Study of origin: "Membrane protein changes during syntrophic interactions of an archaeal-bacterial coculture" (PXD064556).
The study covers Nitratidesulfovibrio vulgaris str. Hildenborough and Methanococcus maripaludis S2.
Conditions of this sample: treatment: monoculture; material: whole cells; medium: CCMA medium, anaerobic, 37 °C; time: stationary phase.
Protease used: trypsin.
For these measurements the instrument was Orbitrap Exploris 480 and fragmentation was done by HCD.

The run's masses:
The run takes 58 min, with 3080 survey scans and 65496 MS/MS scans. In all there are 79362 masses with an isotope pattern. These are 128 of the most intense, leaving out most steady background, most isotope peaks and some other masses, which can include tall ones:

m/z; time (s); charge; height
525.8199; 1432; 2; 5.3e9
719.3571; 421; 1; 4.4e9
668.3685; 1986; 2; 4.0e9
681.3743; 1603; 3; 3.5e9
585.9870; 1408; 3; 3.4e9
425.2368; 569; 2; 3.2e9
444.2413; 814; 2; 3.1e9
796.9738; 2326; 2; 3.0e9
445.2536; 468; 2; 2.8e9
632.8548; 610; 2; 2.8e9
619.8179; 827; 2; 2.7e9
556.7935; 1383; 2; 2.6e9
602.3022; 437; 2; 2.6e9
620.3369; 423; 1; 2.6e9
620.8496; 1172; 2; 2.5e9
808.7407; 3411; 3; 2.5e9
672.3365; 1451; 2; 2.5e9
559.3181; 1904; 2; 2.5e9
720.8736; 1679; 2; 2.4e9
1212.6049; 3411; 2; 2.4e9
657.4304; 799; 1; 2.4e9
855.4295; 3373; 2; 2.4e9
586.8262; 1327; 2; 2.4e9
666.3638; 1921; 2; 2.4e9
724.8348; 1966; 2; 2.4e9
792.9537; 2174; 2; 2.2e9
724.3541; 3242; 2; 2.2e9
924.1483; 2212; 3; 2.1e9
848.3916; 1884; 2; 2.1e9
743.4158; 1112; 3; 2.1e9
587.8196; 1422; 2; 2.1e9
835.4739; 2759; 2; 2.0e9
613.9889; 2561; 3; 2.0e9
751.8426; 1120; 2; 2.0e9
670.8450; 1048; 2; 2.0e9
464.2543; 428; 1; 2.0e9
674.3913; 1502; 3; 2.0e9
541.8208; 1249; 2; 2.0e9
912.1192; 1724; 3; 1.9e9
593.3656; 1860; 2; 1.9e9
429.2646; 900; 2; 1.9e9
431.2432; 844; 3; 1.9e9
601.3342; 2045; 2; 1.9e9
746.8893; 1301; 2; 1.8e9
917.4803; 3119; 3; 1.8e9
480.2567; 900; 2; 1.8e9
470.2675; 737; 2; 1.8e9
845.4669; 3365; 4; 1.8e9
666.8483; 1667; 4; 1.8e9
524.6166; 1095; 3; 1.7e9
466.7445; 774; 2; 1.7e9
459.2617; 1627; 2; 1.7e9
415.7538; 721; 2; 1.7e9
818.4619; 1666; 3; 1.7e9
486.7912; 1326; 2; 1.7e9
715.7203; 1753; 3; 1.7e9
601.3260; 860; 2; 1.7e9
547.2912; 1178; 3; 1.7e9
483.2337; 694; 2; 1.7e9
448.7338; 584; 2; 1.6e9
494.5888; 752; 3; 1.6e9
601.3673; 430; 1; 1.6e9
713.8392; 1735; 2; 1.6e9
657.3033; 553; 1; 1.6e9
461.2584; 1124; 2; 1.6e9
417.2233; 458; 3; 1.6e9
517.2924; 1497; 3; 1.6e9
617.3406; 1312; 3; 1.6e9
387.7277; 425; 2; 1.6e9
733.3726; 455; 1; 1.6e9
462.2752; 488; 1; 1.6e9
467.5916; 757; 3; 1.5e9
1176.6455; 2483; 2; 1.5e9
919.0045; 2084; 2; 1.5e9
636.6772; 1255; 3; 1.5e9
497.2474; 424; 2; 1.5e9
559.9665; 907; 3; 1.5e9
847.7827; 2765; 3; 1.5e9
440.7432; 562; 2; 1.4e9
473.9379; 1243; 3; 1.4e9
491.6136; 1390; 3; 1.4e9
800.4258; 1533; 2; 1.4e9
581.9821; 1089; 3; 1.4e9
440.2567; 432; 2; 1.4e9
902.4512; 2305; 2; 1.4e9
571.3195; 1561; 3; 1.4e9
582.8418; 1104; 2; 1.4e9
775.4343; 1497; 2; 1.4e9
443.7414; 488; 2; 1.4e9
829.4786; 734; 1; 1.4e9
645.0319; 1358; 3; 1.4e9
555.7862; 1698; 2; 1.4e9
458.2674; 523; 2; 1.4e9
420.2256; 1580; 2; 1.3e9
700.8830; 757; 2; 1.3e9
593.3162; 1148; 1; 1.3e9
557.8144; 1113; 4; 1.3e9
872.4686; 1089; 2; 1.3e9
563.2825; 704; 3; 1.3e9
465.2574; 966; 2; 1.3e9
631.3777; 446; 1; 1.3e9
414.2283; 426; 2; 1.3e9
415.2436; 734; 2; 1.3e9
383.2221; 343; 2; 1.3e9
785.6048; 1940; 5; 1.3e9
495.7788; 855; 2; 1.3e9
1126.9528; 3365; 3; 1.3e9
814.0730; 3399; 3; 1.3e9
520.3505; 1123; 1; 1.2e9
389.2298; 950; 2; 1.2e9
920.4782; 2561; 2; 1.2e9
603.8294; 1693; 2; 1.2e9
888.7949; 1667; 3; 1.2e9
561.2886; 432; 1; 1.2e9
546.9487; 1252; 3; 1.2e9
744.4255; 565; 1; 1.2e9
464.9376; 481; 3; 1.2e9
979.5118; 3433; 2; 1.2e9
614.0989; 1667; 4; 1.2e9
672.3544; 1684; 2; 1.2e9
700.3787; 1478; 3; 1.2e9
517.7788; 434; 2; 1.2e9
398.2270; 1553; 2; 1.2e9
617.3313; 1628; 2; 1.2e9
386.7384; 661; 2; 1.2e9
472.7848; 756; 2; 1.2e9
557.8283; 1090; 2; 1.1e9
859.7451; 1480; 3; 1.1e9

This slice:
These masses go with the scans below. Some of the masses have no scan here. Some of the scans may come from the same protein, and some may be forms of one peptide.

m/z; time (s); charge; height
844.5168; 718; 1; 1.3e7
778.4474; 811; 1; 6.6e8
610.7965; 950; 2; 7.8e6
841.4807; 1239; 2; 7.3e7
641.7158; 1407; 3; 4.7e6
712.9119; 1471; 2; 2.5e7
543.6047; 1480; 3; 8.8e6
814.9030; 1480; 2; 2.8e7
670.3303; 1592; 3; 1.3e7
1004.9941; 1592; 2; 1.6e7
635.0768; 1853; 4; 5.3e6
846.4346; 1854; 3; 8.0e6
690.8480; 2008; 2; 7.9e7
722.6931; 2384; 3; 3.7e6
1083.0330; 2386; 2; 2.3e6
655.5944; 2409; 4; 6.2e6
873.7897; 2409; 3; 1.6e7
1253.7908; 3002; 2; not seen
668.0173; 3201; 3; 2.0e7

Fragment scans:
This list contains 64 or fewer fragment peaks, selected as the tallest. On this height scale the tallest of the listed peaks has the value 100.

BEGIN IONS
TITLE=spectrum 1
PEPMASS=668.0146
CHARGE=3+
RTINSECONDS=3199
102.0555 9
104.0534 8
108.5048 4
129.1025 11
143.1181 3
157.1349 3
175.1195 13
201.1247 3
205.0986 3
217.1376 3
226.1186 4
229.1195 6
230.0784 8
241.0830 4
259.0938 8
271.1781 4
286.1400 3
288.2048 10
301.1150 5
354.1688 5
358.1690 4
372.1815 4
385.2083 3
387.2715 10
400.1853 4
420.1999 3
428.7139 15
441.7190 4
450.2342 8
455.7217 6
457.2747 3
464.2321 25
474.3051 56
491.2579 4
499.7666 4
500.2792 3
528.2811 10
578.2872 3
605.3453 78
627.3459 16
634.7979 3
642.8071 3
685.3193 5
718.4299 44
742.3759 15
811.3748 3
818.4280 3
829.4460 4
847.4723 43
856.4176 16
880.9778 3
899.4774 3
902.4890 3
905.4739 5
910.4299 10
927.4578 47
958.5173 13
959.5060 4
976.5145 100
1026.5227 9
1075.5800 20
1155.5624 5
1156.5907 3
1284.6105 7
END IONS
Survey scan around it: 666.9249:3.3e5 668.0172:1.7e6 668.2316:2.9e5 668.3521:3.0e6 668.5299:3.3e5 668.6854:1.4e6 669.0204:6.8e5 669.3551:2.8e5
Top candidate: no peptide assigned

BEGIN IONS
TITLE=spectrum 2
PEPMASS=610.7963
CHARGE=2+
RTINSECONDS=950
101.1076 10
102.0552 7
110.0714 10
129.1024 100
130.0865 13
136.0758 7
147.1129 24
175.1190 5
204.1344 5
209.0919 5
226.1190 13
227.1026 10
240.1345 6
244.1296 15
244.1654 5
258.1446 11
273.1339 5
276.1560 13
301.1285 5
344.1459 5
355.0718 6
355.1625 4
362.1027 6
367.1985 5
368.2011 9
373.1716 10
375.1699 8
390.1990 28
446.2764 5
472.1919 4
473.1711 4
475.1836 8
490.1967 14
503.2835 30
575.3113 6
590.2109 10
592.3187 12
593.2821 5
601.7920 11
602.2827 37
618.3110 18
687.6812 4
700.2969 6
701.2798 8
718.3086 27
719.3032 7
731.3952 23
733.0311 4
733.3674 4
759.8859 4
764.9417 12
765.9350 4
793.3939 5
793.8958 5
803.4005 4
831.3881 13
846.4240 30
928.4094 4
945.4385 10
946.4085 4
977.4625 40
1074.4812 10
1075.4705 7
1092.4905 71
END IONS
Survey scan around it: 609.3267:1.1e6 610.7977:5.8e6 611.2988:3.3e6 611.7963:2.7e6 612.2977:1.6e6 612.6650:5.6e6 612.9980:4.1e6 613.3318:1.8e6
Top candidate: KDMDLDINEK
Assignment confidence: 99%
Ions assigned: 147.1129 y(1); 276.1560 y(2); 390.1990 y(3); 503.2835 y(4); 618.3110 y(5); 731.3952 y(6); 846.4240 y(7); 977.4625 y(8); 1092.4905 y(9); 244.1296 b(2); 375.1699 b(3); 490.1967 b(4); 718.3086 b(6); 831.3881 b(7); 945.4385 b(8); 1074.4812 b(9); 129.1024 y(1)-H2O; 130.0865 y(1)-NH3; 258.1446 y(2)-H2O; 373.1716 y(3)-NH3; 1075.4705 y(9)-NH3; 226.1190 b(2)-H2O; 227.1026 b(2)-NH3; 472.1919 b(4)-H2O; 473.1711 b(4)-NH3; 700.2969 b(6)-H2O; 701.2798 b(6)-NH3; 928.4094 b(8)-NH3; 101.1076 a(1); 803.4005 a(7); 601.7920 prec-H2O 2+; 602.2827 prec-NH3 2+; 344.1459 internal DLD; 362.1027 internal DMD; 475.1836 internal DMDL; 102.0552 immonium E

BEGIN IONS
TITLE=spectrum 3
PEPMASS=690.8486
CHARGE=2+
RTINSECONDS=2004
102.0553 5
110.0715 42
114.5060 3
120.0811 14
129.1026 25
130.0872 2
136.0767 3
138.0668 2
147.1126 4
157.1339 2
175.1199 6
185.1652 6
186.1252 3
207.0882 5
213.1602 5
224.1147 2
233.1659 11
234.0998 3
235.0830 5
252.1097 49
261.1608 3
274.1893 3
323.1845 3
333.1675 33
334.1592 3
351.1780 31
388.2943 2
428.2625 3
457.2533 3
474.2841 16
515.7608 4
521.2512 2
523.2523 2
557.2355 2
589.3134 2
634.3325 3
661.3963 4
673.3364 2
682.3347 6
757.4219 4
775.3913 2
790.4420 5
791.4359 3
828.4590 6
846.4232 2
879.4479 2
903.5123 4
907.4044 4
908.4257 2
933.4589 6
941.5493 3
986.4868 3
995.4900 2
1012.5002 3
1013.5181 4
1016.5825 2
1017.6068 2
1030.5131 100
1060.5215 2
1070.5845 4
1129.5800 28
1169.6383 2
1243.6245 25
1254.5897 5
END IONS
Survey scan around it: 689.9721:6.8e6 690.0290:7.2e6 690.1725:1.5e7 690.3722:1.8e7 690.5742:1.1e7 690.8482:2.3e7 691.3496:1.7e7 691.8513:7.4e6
Top candidate: unknown

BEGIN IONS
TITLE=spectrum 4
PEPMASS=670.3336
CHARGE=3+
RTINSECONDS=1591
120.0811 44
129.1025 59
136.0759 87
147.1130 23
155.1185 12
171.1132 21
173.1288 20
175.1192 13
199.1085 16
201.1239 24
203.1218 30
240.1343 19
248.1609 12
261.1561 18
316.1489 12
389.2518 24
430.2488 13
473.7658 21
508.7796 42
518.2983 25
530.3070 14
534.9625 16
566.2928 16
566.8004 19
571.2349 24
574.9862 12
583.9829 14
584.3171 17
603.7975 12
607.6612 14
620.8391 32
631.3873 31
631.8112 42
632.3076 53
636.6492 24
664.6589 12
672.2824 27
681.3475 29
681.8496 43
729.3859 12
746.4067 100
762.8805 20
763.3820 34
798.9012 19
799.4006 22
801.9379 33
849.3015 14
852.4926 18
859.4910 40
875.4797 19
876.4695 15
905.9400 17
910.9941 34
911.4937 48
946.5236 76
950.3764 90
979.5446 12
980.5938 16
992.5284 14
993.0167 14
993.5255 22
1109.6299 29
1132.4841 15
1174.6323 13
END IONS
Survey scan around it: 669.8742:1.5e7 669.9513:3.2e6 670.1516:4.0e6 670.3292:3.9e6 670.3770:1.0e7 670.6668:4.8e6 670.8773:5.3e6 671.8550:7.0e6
Top candidate: TPNEETYDISIDIEKNK
Assignment confidence: 99%
Ions assigned: 147.1130 y(1); 261.1561 y(2); 389.2518 y(3); 518.2983 y(4); 746.4067 y(6); 859.4910 y(7); 430.2488 y(7) 2+; 946.5236 y(8); 473.7658 y(8) 2+; 530.3070 y(9) 2+; 1174.6323 y(10); 905.9400 y(15) 2+; 636.6492 y(16) 3+; 199.1085 b(2); 571.2349 b(5); 672.2824 b(6); 950.3764 b(8); 129.1025 y(1)-H2O; 729.3859 y(6)-NH3; 1132.4841 b(10)-H2O; 171.1132 a(2); 664.6589 prec-NH3 3+; 173.1288 internal IS-CO; 201.1239 internal IS; 316.1489 internal DIS; 136.0759 immonium Y

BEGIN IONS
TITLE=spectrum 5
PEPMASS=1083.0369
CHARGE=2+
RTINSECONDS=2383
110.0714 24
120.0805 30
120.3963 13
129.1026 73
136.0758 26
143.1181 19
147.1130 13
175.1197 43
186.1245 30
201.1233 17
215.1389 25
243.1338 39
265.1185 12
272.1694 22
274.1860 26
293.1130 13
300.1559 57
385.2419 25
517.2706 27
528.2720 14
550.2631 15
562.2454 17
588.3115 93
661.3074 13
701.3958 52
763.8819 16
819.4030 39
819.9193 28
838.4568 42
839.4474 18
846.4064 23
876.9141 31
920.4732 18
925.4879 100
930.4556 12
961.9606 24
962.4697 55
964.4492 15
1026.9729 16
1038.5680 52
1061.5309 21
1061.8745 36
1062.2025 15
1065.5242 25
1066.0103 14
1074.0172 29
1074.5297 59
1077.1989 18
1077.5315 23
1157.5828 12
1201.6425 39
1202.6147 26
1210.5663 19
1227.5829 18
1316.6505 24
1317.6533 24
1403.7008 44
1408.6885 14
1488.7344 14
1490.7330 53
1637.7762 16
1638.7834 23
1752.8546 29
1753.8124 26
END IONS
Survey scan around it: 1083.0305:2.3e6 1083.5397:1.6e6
Top candidate: LEGIDFSSDYLSHIANEVR
Assignment confidence: 99%
Ions assigned: 175.1197 y(1); 274.1860 y(2); 517.2706 y(4); 588.3115 y(5); 701.3958 y(6); 838.4568 y(7); 925.4879 y(8); 1038.5680 y(9); 1201.6425 y(10); 1316.6505 y(11); 1403.7008 y(12); 1490.7330 y(13); 1637.7762 y(14); 819.4030 y(14) 2+; 876.9141 y(15) 2+; 961.9606 y(17) 2+; 243.1338 b(2); 300.1559 b(3); 528.2720 b(5); 215.1389 a(2); 1074.0172 prec-H2O 2+; 1074.5297 prec-NH3 2+; 201.1233 internal LS; 110.0714 immonium H; 120.0805 immonium F; 136.0758 immonium Y; 962.4697 y(17) 2+ isotope; 1317.6533 y(11) isotope; 1638.7834 y(14) isotope

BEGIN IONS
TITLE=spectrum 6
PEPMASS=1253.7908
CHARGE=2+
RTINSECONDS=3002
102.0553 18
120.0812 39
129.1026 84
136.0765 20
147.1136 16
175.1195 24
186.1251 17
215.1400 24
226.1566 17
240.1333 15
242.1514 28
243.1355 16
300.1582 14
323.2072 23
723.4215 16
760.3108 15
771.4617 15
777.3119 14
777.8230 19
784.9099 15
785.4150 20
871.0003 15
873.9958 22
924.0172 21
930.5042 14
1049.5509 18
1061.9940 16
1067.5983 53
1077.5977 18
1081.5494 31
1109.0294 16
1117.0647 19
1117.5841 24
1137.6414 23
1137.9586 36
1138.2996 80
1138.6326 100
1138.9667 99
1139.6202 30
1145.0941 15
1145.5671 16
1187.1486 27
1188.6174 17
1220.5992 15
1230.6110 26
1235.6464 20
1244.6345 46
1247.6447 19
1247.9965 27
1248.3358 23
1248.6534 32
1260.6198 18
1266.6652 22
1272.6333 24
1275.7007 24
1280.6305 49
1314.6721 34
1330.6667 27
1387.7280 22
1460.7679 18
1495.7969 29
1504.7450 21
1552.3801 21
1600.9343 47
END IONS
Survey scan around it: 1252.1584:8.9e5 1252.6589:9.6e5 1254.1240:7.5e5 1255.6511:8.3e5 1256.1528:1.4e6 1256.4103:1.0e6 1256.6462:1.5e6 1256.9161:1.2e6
Top candidate: not identified

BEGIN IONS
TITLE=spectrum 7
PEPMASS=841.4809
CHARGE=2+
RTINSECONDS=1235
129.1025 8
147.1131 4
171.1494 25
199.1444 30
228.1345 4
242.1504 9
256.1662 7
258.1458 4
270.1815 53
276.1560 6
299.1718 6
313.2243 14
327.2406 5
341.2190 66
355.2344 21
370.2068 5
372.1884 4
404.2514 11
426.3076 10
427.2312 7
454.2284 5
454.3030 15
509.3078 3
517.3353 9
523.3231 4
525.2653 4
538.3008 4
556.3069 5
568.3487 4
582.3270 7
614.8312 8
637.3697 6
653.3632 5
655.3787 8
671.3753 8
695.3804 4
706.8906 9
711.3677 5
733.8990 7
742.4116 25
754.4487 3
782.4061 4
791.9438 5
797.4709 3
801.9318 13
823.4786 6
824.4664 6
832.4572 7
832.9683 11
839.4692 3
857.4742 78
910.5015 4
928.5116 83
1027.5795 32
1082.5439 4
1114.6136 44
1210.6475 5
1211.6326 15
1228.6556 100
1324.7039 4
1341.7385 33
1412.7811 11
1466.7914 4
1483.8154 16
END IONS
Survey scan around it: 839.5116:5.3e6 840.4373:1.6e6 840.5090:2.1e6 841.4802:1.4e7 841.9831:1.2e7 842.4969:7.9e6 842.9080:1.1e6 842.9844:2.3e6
Top candidate: VVAAINSVAPNELKEK
Assignment confidence: 99%
Ions assigned: 147.1131 y(1); 276.1560 y(2); 404.2514 y(3); 517.3353 y(4); 857.4742 y(7); 928.5116 y(8); 1027.5795 y(9); 1114.6136 y(10); 1228.6556 y(11); 614.8312 y(11) 2+; 1341.7385 y(12); 671.3753 y(12) 2+; 1412.7811 y(13); 706.8906 y(13) 2+; 1483.8154 y(14); 742.4116 y(14) 2+; 791.9438 y(15) 2+; 199.1444 b(2); 270.1815 b(3); 341.2190 b(4); 454.3030 b(5); 568.3487 b(6); 655.3787 b(7); 754.4487 b(8); 129.1025 y(1)-H2O; 258.1458 y(2)-H2O; 839.4692 y(7)-H2O; 910.5015 y(8)-H2O; 1210.6475 y(11)-H2O; 1211.6326 y(11)-NH3; 1324.7039 y(12)-NH3; 1466.7914 y(14)-NH3; 733.8990 y(14)-NH3 2+; 637.3697 b(7)-H2O; 171.1494 a(2); 313.2243 a(4); 426.3076 a(5); 832.9683 prec-NH3 2+; 228.1345 internal IN; 242.1504 internal VAA; 256.1662 internal AAI; 299.1718 internal AIN; 355.2344 internal VAAI; 370.2068 internal AAIN; 372.1884 internal NSVA; 454.2284 internal PNEL; 582.3270 internal PNELK; 711.3677 internal PNELKE

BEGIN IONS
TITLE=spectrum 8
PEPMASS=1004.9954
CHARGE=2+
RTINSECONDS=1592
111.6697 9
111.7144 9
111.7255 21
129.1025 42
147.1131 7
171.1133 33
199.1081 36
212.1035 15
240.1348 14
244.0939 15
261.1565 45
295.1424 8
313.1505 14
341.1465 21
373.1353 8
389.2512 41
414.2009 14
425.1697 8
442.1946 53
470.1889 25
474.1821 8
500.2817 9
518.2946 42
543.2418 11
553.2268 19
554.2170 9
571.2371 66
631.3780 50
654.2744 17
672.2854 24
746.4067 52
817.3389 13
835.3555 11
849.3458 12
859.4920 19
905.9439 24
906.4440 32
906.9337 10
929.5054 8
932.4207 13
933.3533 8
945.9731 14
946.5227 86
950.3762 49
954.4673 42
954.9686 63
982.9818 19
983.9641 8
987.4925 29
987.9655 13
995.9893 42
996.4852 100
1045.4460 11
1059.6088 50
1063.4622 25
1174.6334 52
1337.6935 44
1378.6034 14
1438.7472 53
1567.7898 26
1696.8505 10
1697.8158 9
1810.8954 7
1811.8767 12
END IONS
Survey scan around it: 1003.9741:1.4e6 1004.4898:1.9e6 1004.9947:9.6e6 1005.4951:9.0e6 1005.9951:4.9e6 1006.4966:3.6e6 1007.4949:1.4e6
The same neutral mass as scan 4, at another charge and at about the same time. The peaks in common include scan 4's y(2), y(3), y(4), y(6), y(7), y(8), y(10) and y(15) 2+.
Top candidate: TPNEETYDISIDIEKNK
Assignment confidence: 99%
Ions assigned: 147.1131 y(1); 261.1565 y(2); 389.2512 y(3); 518.2946 y(4); 631.3780 y(5); 746.4067 y(6); 859.4920 y(7); 946.5227 y(8); 1059.6088 y(9); 1174.6334 y(10); 1337.6935 y(11); 1438.7472 y(12); 1567.7898 y(13); 905.9439 y(15) 2+; 954.4673 y(16) 2+; 199.1081 b(2); 313.1505 b(3); 442.1946 b(4); 571.2371 b(5); 672.2854 b(6); 835.3555 b(7); 950.3762 b(8); 1063.4622 b(9); 1378.6034 b(12); 129.1025 y(1)-H2O; 500.2817 y(4)-H2O; 295.1424 b(3)-H2O; 425.1697 b(4)-NH3; 553.2268 b(5)-H2O; 654.2744 b(6)-H2O; 817.3389 b(7)-H2O; 933.3533 b(8)-NH3; 1045.4460 b(9)-H2O; 171.1133 a(2); 414.2009 a(4); 543.2418 a(5); 995.9893 prec-H2O 2+; 996.4852 prec-NH3 2+; 212.1035 internal PN; 244.0939 internal NE; 341.1465 internal PNE; 373.1353 internal NEE; 470.1889 internal PNEE; 474.1821 internal NEET; 906.4440 y(15) 2+ isotope; 954.9686 y(16) 2+ isotope

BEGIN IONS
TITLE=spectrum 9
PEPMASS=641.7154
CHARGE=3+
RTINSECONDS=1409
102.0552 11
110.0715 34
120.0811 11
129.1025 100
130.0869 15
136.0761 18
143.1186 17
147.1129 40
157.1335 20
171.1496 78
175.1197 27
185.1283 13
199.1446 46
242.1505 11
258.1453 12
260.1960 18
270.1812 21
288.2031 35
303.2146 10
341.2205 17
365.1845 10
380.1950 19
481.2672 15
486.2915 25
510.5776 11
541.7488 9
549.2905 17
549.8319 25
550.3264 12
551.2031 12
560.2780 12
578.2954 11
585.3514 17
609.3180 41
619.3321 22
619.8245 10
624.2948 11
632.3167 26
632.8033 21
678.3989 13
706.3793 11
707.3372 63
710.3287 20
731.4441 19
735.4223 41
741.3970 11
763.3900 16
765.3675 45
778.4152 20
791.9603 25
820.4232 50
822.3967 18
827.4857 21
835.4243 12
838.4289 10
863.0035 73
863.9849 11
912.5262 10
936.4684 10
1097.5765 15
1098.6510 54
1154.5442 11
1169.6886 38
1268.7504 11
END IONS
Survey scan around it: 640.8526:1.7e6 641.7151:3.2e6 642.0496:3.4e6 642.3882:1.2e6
Against scan 7, this peptide measures about 241.18 Da heavier. Shared peaks include that scan's b(2), b(3), b(4) and y(1). Shifted by that mass, divided by the ion's charge: scan 7's y(7) to 1098.6510 (y(9) here), y(8) to 1169.6886 (y(10) here), y(9) to 1268.7504 (y(11) here), y(11) 2+ to 735.4223 (y(13) 2+ here), y(12) 2+ to 791.9603 (y(14) 2+ here).
Top candidate: VVAAINSVAPNELKEKLK
Assignment confidence: 99%
Ions assigned: 147.1129 y(1); 260.1960 y(2); 1098.6510 y(9); 549.8319 y(9) 2+; 1169.6886 y(10); 585.3514 y(10) 2+; 1268.7504 y(11); 678.3989 y(12) 2+; 735.4223 y(13) 2+; 791.9603 y(14) 2+; 827.4857 y(15) 2+; 863.0035 y(16) 2+; 912.5262 y(17) 2+; 199.1446 b(2); 270.1812 b(3); 341.2205 b(4); 129.1025 y(1)-H2O; 130.0869 y(1)-NH3; 550.3264 b(6)-H2O; 171.1496 a(2); 242.1505 internal VAA; 258.1453 internal SVA; 102.0552 immonium E

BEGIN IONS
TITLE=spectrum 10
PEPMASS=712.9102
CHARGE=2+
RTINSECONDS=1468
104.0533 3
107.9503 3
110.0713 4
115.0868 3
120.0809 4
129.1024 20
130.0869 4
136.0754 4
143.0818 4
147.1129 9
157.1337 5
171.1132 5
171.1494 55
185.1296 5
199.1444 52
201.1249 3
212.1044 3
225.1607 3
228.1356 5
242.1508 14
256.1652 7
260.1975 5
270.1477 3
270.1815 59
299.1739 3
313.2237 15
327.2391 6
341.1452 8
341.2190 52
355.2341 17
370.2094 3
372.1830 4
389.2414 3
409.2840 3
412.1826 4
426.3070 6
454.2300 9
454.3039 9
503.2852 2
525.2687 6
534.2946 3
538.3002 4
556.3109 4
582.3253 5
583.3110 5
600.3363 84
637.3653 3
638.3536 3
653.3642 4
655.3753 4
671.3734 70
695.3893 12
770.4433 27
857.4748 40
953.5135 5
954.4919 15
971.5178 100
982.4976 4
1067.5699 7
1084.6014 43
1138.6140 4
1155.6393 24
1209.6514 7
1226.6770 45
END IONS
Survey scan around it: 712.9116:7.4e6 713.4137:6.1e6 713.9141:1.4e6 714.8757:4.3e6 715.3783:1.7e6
Compared with scan 7, the neutral mass is about 257.14 Da lighter. The peaks in common include scan 7's b(2), b(3), b(4), b(5), b(7) and y(1). Moved by the same mass: scan 7's y(4) to 260.1975 (y(2) here), y(7) to 600.3363 (y(5) here), y(8) to 671.3734 (y(6) here), y(9) to 770.4433 (y(7) here), y(10) to 857.4748 (y(8) here).
Top candidate: VVAAINSVAPNELK
Assignment confidence: 99%
Ions assigned: 147.1129 y(1); 260.1975 y(2); 389.2414 y(3); 503.2852 y(4); 600.3363 y(5); 671.3734 y(6); 770.4433 y(7); 857.4748 y(8); 971.5178 y(9); 1084.6014 y(10); 1155.6393 y(11); 1226.6770 y(12); 199.1444 b(2); 270.1815 b(3); 341.2190 b(4); 454.3039 b(5); 655.3753 b(7); 129.1024 y(1)-H2O; 130.0869 y(1)-NH3; 582.3253 y(5)-H2O; 583.3110 y(5)-NH3; 653.3642 y(6)-H2O; 953.5135 y(9)-H2O; 954.4919 y(9)-NH3; 1067.5699 y(10)-NH3; 534.2946 y(10)-NH3 2+; 1138.6140 y(11)-NH3; 1209.6514 y(12)-NH3; 637.3653 b(7)-H2O; 638.3536 b(7)-NH3; 171.1494 a(2); 313.2237 a(4); 426.3070 a(5); 115.0868 internal AA-CO; 143.0818 internal AA; 157.1337 internal AI-CO; 171.1132 internal VA; 185.1296 internal AI; 212.1044 internal PN; 228.1356 internal IN; 242.1508 internal VAA; 256.1652 internal AAI; 299.1739 internal AIN; 341.1452 internal PNE; 355.2341 internal VAAI; 370.2094 internal AAIN; 412.1826 internal APNE; 454.2300 internal PNEL

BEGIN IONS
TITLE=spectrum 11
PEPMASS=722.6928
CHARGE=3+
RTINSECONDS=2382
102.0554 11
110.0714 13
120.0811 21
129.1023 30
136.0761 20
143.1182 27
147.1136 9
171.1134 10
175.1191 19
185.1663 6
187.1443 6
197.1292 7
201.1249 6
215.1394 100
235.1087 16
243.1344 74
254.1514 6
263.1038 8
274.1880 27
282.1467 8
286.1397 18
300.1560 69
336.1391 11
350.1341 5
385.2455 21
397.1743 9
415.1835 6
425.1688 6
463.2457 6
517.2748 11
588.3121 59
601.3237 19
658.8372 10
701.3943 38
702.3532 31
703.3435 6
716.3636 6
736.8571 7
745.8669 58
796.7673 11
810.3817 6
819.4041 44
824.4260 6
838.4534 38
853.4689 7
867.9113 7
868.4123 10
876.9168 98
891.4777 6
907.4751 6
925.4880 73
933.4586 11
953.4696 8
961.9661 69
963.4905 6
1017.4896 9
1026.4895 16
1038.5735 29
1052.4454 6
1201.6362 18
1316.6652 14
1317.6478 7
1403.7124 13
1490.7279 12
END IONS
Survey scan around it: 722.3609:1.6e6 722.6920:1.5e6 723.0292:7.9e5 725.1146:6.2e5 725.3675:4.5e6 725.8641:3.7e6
Top candidate: LEGIDFSSDYLSHIANEVR at M+1
Assignment confidence: 99%
Ions assigned: 175.1191 y(1); 274.1880 y(2); 517.2748 y(4); 588.3121 y(5); 701.3943 y(6); 838.4534 y(7); 925.4880 y(8); 463.2457 y(8) 2+; 1038.5735 y(9); 1201.6362 y(10); 601.3237 y(10) 2+; 1316.6652 y(11); 658.8372 y(11) 2+; 702.3532 y(12) 2+; 1490.7279 y(13); 745.8669 y(13) 2+; 819.4041 y(14) 2+; 876.9168 y(15) 2+; 933.4586 y(16) 2+; 961.9661 y(17) 2+; 1026.4895 y(18) 2+; 243.1344 b(2); 300.1560 b(3); 907.4751 y(8)-H2O; 736.8571 y(13)-H2O 2+; 867.9113 y(15)-H2O 2+; 1017.4896 y(18)-H2O 2+; 282.1467 b(3)-H2O; 215.1394 a(2); 143.1182 internal GI-CO; 171.1134 internal GI; 201.1249 internal LS; 235.1087 internal FS; 263.1038 internal DF; 286.1397 internal GID; 350.1341 internal DFS; 415.1835 internal EGID; 102.0554 immonium E; 110.0714 immonium H; 120.0811 immonium F; 136.0761 immonium Y; 868.4123 y(15)-H2O 2+ isotope

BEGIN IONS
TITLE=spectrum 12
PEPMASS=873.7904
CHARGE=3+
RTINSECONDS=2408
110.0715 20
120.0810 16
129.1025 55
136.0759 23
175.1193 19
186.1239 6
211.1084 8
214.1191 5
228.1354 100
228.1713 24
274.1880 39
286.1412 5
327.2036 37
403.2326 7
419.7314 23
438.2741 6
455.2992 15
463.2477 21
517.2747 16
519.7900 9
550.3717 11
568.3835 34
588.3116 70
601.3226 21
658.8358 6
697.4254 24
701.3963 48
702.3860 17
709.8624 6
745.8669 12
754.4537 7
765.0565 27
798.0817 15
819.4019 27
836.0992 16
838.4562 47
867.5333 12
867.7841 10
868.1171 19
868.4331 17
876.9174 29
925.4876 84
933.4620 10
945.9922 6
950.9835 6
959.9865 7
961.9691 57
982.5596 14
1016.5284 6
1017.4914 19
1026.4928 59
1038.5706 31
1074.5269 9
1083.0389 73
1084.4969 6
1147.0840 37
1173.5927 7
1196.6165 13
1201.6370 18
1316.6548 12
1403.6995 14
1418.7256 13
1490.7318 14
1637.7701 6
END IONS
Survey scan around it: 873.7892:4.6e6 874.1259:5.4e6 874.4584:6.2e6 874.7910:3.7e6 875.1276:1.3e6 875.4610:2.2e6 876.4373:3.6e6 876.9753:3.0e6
Compared with scan 5, the neutral mass is about 454.29 Da heavier. Recurring here: that scan's y(9), y(10), y(11), y(12), y(13), y(14) 2+, y(15) 2+ and y(17) 2+. Shifted by that mass: that scan's b(2) to 697.4254 (b(6) here), b(3) to 754.4537 (b(7) here), b(5) to 982.5596 (b(9) here).
Top candidate: INVKLEGIDFSSDYLSHIANEVR
Assignment confidence: 99%
Ions assigned: 175.1193 y(1); 274.1880 y(2); 403.2326 y(3); 517.2747 y(4); 588.3116 y(5); 701.3963 y(6); 838.4562 y(7); 419.7314 y(7) 2+; 925.4876 y(8); 463.2477 y(8) 2+; 1038.5706 y(9); 519.7900 y(9) 2+; 1201.6370 y(10); 601.3226 y(10) 2+; 1316.6548 y(11); 658.8358 y(11) 2+; 1403.6995 y(12); 1490.7318 y(13); 745.8669 y(13) 2+; 819.4019 y(14) 2+; 876.9174 y(15) 2+; 933.4620 y(16) 2+; 961.9691 y(17) 2+; 1026.4928 y(18) 2+; 1083.0389 y(19) 2+; 1147.0840 y(20) 2+; 765.0565 y(20) 3+; 1196.6165 y(21) 2+; 798.0817 y(21) 3+; 836.0992 y(22) 3+; 228.1354 b(2); 327.2036 b(3); 455.2992 b(4); 568.3835 b(5); 697.4254 b(6); 754.4537 b(7); 867.5333 b(8); 982.5596 b(9); 1418.7256 b(13); 709.8624 b(13) 2+; 959.9865 b(17) 2+; 1016.5284 b(18) 2+; 1173.5927 b(21) 2+; 1017.4914 y(18)-H2O 2+; 1074.5269 y(19)-NH3 2+; 211.1084 b(2)-NH3; 438.2741 b(4)-NH3; 550.3717 b(5)-H2O; 950.9835 b(17)-H2O 2+; 867.7841 prec-H2O 3+; 868.1171 prec-NH3 3+; 186.1239 internal NV-CO; 214.1191 internal NV; 228.1713 internal VK; 286.1412 internal GID; 110.0715 immonium H; 120.0810 immonium F; 136.0759 immonium Y

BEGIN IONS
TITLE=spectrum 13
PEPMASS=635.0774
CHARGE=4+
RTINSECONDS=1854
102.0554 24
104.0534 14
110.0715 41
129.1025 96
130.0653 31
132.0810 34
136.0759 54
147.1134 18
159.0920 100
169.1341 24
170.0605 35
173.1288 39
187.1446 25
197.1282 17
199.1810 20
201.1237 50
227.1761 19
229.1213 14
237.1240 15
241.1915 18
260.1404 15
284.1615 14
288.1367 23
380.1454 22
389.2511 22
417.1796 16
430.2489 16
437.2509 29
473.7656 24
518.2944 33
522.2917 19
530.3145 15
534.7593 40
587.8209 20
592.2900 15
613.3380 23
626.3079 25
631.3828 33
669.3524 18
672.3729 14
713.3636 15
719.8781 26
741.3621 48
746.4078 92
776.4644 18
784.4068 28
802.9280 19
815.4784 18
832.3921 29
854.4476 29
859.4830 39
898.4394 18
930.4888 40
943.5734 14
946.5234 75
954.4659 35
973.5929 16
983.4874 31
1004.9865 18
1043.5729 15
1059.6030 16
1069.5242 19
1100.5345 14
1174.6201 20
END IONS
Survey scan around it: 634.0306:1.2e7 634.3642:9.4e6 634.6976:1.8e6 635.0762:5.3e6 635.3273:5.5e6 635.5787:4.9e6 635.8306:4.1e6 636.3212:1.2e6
Relative to scan 4, the neutral mass is about 528.30 Da heavier. Shared peaks include that scan's y(4), y(6), y(7), y(7) 2+, y(8), y(8) 2+, y(9) 2+ and y(10).
Top candidate: WTIKTPNEETYDISIDIEKNK
Assignment confidence: 99%
Ions assigned: 147.1134 y(1); 389.2511 y(3); 518.2944 y(4); 631.3828 y(5); 746.4078 y(6); 859.4830 y(7); 430.2489 y(7) 2+; 946.5234 y(8); 473.7656 y(8) 2+; 1059.6030 y(9); 530.3145 y(9) 2+; 1174.6201 y(10); 587.8209 y(10) 2+; 669.3524 y(11) 2+; 719.8781 y(12) 2+; 784.4068 y(13) 2+; 954.4659 y(16) 2+; 1004.9865 y(17) 2+; 288.1367 b(2); 129.1025 y(1)-H2O; 613.3380 b(5)-NH3; 592.2900 b(10)-NH3 2+; 260.1404 a(2); 173.1288 internal IS-CO; 201.1237 internal IS; 229.1213 internal DI; 380.1454 internal TYD; 102.0554 immonium E; 136.0759 immonium Y; 159.0920 immonium W

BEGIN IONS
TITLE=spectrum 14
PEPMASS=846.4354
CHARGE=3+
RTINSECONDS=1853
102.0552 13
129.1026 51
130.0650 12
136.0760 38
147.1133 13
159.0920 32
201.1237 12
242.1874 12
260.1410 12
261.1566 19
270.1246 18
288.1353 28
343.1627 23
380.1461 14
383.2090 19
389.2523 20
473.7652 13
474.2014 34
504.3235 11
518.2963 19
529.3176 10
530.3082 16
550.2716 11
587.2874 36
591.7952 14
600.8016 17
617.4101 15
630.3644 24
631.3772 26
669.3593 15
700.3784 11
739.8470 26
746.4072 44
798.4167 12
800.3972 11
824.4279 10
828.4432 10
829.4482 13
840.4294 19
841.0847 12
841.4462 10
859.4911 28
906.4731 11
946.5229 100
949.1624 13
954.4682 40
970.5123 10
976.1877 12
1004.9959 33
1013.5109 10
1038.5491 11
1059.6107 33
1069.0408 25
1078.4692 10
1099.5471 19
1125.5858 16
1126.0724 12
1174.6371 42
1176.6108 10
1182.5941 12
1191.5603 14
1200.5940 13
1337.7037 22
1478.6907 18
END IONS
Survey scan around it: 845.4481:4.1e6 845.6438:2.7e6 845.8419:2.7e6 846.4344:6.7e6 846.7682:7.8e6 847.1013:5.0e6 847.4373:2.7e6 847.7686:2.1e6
The same neutral mass as scan 13, at another charge and at about the same time. Shared peaks include scan 13's y(8), y(8) 2+, y(9), y(9) 2+, y(10), y(11) 2+, y(16) 2+ and y(17) 2+.
Top candidate: WTIKTPNEETYDISIDIEKNK
Assignment confidence: 99%
Ions assigned: 147.1133 y(1); 261.1566 y(2); 389.2523 y(3); 518.2963 y(4); 631.3772 y(5); 746.4072 y(6); 859.4911 y(7); 946.5229 y(8); 473.7652 y(8) 2+; 1059.6107 y(9); 530.3082 y(9) 2+; 1174.6371 y(10); 1337.7037 y(11); 669.3593 y(11) 2+; 954.4682 y(16) 2+; 1004.9959 y(17) 2+; 1069.0408 y(18) 2+; 1125.5858 y(19) 2+; 288.1353 b(2); 529.3176 b(4); 630.3644 b(5); 970.5123 b(8); 1099.5471 b(9); 550.2716 b(9) 2+; 1200.5940 b(10); 600.8016 b(10) 2+; 1478.6907 b(12); 739.8470 b(12) 2+; 129.1026 y(1)-H2O; 270.1246 b(2)-H2O; 383.2090 b(3)-H2O; 824.4279 b(7)-NH3; 1182.5941 b(10)-H2O; 591.7952 b(10)-H2O 2+; 260.1410 a(2); 840.4294 prec-H2O 3+; 201.1237 internal IS; 242.1874 internal IK; 380.1461 internal TYD; 102.0552 immonium E; 136.0760 immonium Y; 159.0920 immonium W

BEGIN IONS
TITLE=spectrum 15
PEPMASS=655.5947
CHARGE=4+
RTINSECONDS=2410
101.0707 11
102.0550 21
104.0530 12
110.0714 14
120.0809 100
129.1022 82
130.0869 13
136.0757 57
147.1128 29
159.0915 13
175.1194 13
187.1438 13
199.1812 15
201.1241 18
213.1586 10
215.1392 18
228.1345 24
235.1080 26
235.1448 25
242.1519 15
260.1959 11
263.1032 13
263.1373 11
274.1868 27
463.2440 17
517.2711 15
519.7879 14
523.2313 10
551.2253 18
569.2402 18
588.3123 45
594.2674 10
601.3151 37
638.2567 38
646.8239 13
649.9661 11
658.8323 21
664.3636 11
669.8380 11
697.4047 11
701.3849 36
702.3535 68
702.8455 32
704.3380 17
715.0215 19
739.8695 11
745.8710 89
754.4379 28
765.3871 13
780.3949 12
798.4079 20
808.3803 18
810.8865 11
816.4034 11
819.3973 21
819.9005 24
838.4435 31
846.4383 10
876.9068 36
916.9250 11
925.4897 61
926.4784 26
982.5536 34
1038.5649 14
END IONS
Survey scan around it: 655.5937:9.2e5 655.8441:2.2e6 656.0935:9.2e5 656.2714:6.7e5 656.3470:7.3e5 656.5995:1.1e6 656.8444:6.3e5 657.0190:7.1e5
The same neutral mass as scan 12, at another charge and at about the same time. Recurring here: scan 12's y(8) 2+, y(9), y(9) 2+, y(10) 2+, y(11) 2+, y(13) 2+, y(14) 2+ and y(15) 2+.
Top candidate: INVKLEGIDFSSDYLSHIANEVR
Assignment confidence: 99%
Ions assigned: 175.1194 y(1); 274.1868 y(2); 517.2711 y(4); 588.3123 y(5); 701.3849 y(6); 838.4435 y(7); 925.4897 y(8); 463.2440 y(8) 2+; 1038.5649 y(9); 519.7879 y(9) 2+; 601.3151 y(10) 2+; 658.8323 y(11) 2+; 702.3535 y(12) 2+; 745.8710 y(13) 2+; 819.3973 y(14) 2+; 876.9068 y(15) 2+; 228.1345 b(2); 754.4379 b(7); 982.5536 b(9); 810.8865 y(14)-NH3 2+; 201.1241 internal LS; 235.1080 internal FS; 263.1032 internal DF; 102.0550 immonium E; 110.0714 immonium H; 120.0809 immonium F; 136.0757 immonium Y; 819.9005 y(14) 2+ isotope

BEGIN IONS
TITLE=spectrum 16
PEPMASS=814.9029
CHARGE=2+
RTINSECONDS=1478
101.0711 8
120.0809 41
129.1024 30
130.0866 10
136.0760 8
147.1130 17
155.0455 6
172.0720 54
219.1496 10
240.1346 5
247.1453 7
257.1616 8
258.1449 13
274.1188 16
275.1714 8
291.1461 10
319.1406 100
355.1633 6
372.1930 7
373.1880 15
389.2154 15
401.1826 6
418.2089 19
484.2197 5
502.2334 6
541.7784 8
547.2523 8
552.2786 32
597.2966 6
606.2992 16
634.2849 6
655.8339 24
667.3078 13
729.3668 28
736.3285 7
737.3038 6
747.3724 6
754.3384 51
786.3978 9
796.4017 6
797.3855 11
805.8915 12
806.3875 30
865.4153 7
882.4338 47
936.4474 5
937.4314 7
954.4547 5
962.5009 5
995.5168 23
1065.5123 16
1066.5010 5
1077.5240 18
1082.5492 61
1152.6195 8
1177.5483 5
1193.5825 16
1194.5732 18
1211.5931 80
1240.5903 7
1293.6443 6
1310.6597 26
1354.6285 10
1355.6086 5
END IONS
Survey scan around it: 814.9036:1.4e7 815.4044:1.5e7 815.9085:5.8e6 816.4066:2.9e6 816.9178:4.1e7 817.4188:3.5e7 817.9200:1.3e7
Top candidate: GNFVESLKSDYNQK
Assignment confidence: 99%
Ions assigned: 147.1130 y(1); 275.1714 y(2); 389.2154 y(3); 552.2786 y(4); 667.3078 y(5); 754.3384 y(6); 882.4338 y(7); 995.5168 y(8); 1082.5492 y(9); 541.7784 y(9) 2+; 1211.5931 y(10); 606.2992 y(10) 2+; 1310.6597 y(11); 655.8339 y(11) 2+; 729.3668 y(12) 2+; 786.3978 y(13) 2+; 172.0720 b(2); 319.1406 b(3); 418.2089 b(4); 547.2523 b(5); 634.2849 b(6); 747.3724 b(7); 962.5009 b(9); 1077.5240 b(10); 1240.5903 b(11); 1354.6285 b(12); 129.1024 y(1)-H2O; 130.0866 y(1)-NH3; 257.1616 y(2)-H2O; 258.1449 y(2)-NH3; 736.3285 y(6)-H2O; 1193.5825 y(10)-H2O; 1194.5732 y(10)-NH3; 597.2966 y(10)-H2O 2+; 1293.6443 y(11)-NH3; 155.0455 b(2)-NH3; 401.1826 b(4)-NH3; 291.1461 a(3); 805.8915 prec-H2O 2+; 806.3875 prec-NH3 2+; 219.1496 internal FV-CO; 247.1453 internal FV; 101.0711 immonium Q; 120.0809 immonium F; 136.0760 immonium Y

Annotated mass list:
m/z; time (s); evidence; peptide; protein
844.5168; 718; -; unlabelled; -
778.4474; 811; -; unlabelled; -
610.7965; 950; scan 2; KDMDLDINEK; ileS
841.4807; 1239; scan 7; VVAAINSVAPNELKEK; ileS
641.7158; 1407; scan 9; VVAAINSVAPNELKEKLK; ileS
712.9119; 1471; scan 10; VVAAINSVAPNELK; ileS
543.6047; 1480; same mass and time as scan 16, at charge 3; GNFVESLKSDYNQK; ileS
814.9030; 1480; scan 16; GNFVESLKSDYNQK; ileS
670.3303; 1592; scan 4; TPNEETYDISIDIEKNK; ileS
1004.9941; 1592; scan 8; TPNEETYDISIDIEKNK; ileS
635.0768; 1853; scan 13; WTIKTPNEETYDISIDIEKNK; ileS
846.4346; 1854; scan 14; WTIKTPNEETYDISIDIEKNK; ileS
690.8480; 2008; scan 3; unlabelled; -
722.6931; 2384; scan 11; LEGIDFSSDYLSHIANEVR at M+1; ileS
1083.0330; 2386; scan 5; LEGIDFSSDYLSHIANEVR; ileS
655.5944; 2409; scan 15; INVKLEGIDFSSDYLSHIANEVR; ileS
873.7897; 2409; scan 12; INVKLEGIDFSSDYLSHIANEVR; ileS
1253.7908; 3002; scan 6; unlabelled; -
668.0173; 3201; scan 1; unlabelled; -

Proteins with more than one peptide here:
- Scans 2, 4, 5, 7, 8, 9, 10, 11, 12, 13, 14, 15 and 16: 9 peptides of Isoleucine--tRNA ligase (ileS, Q6LX78). These scans cover residues 886-903 and 967-1034 of its 1034 residues.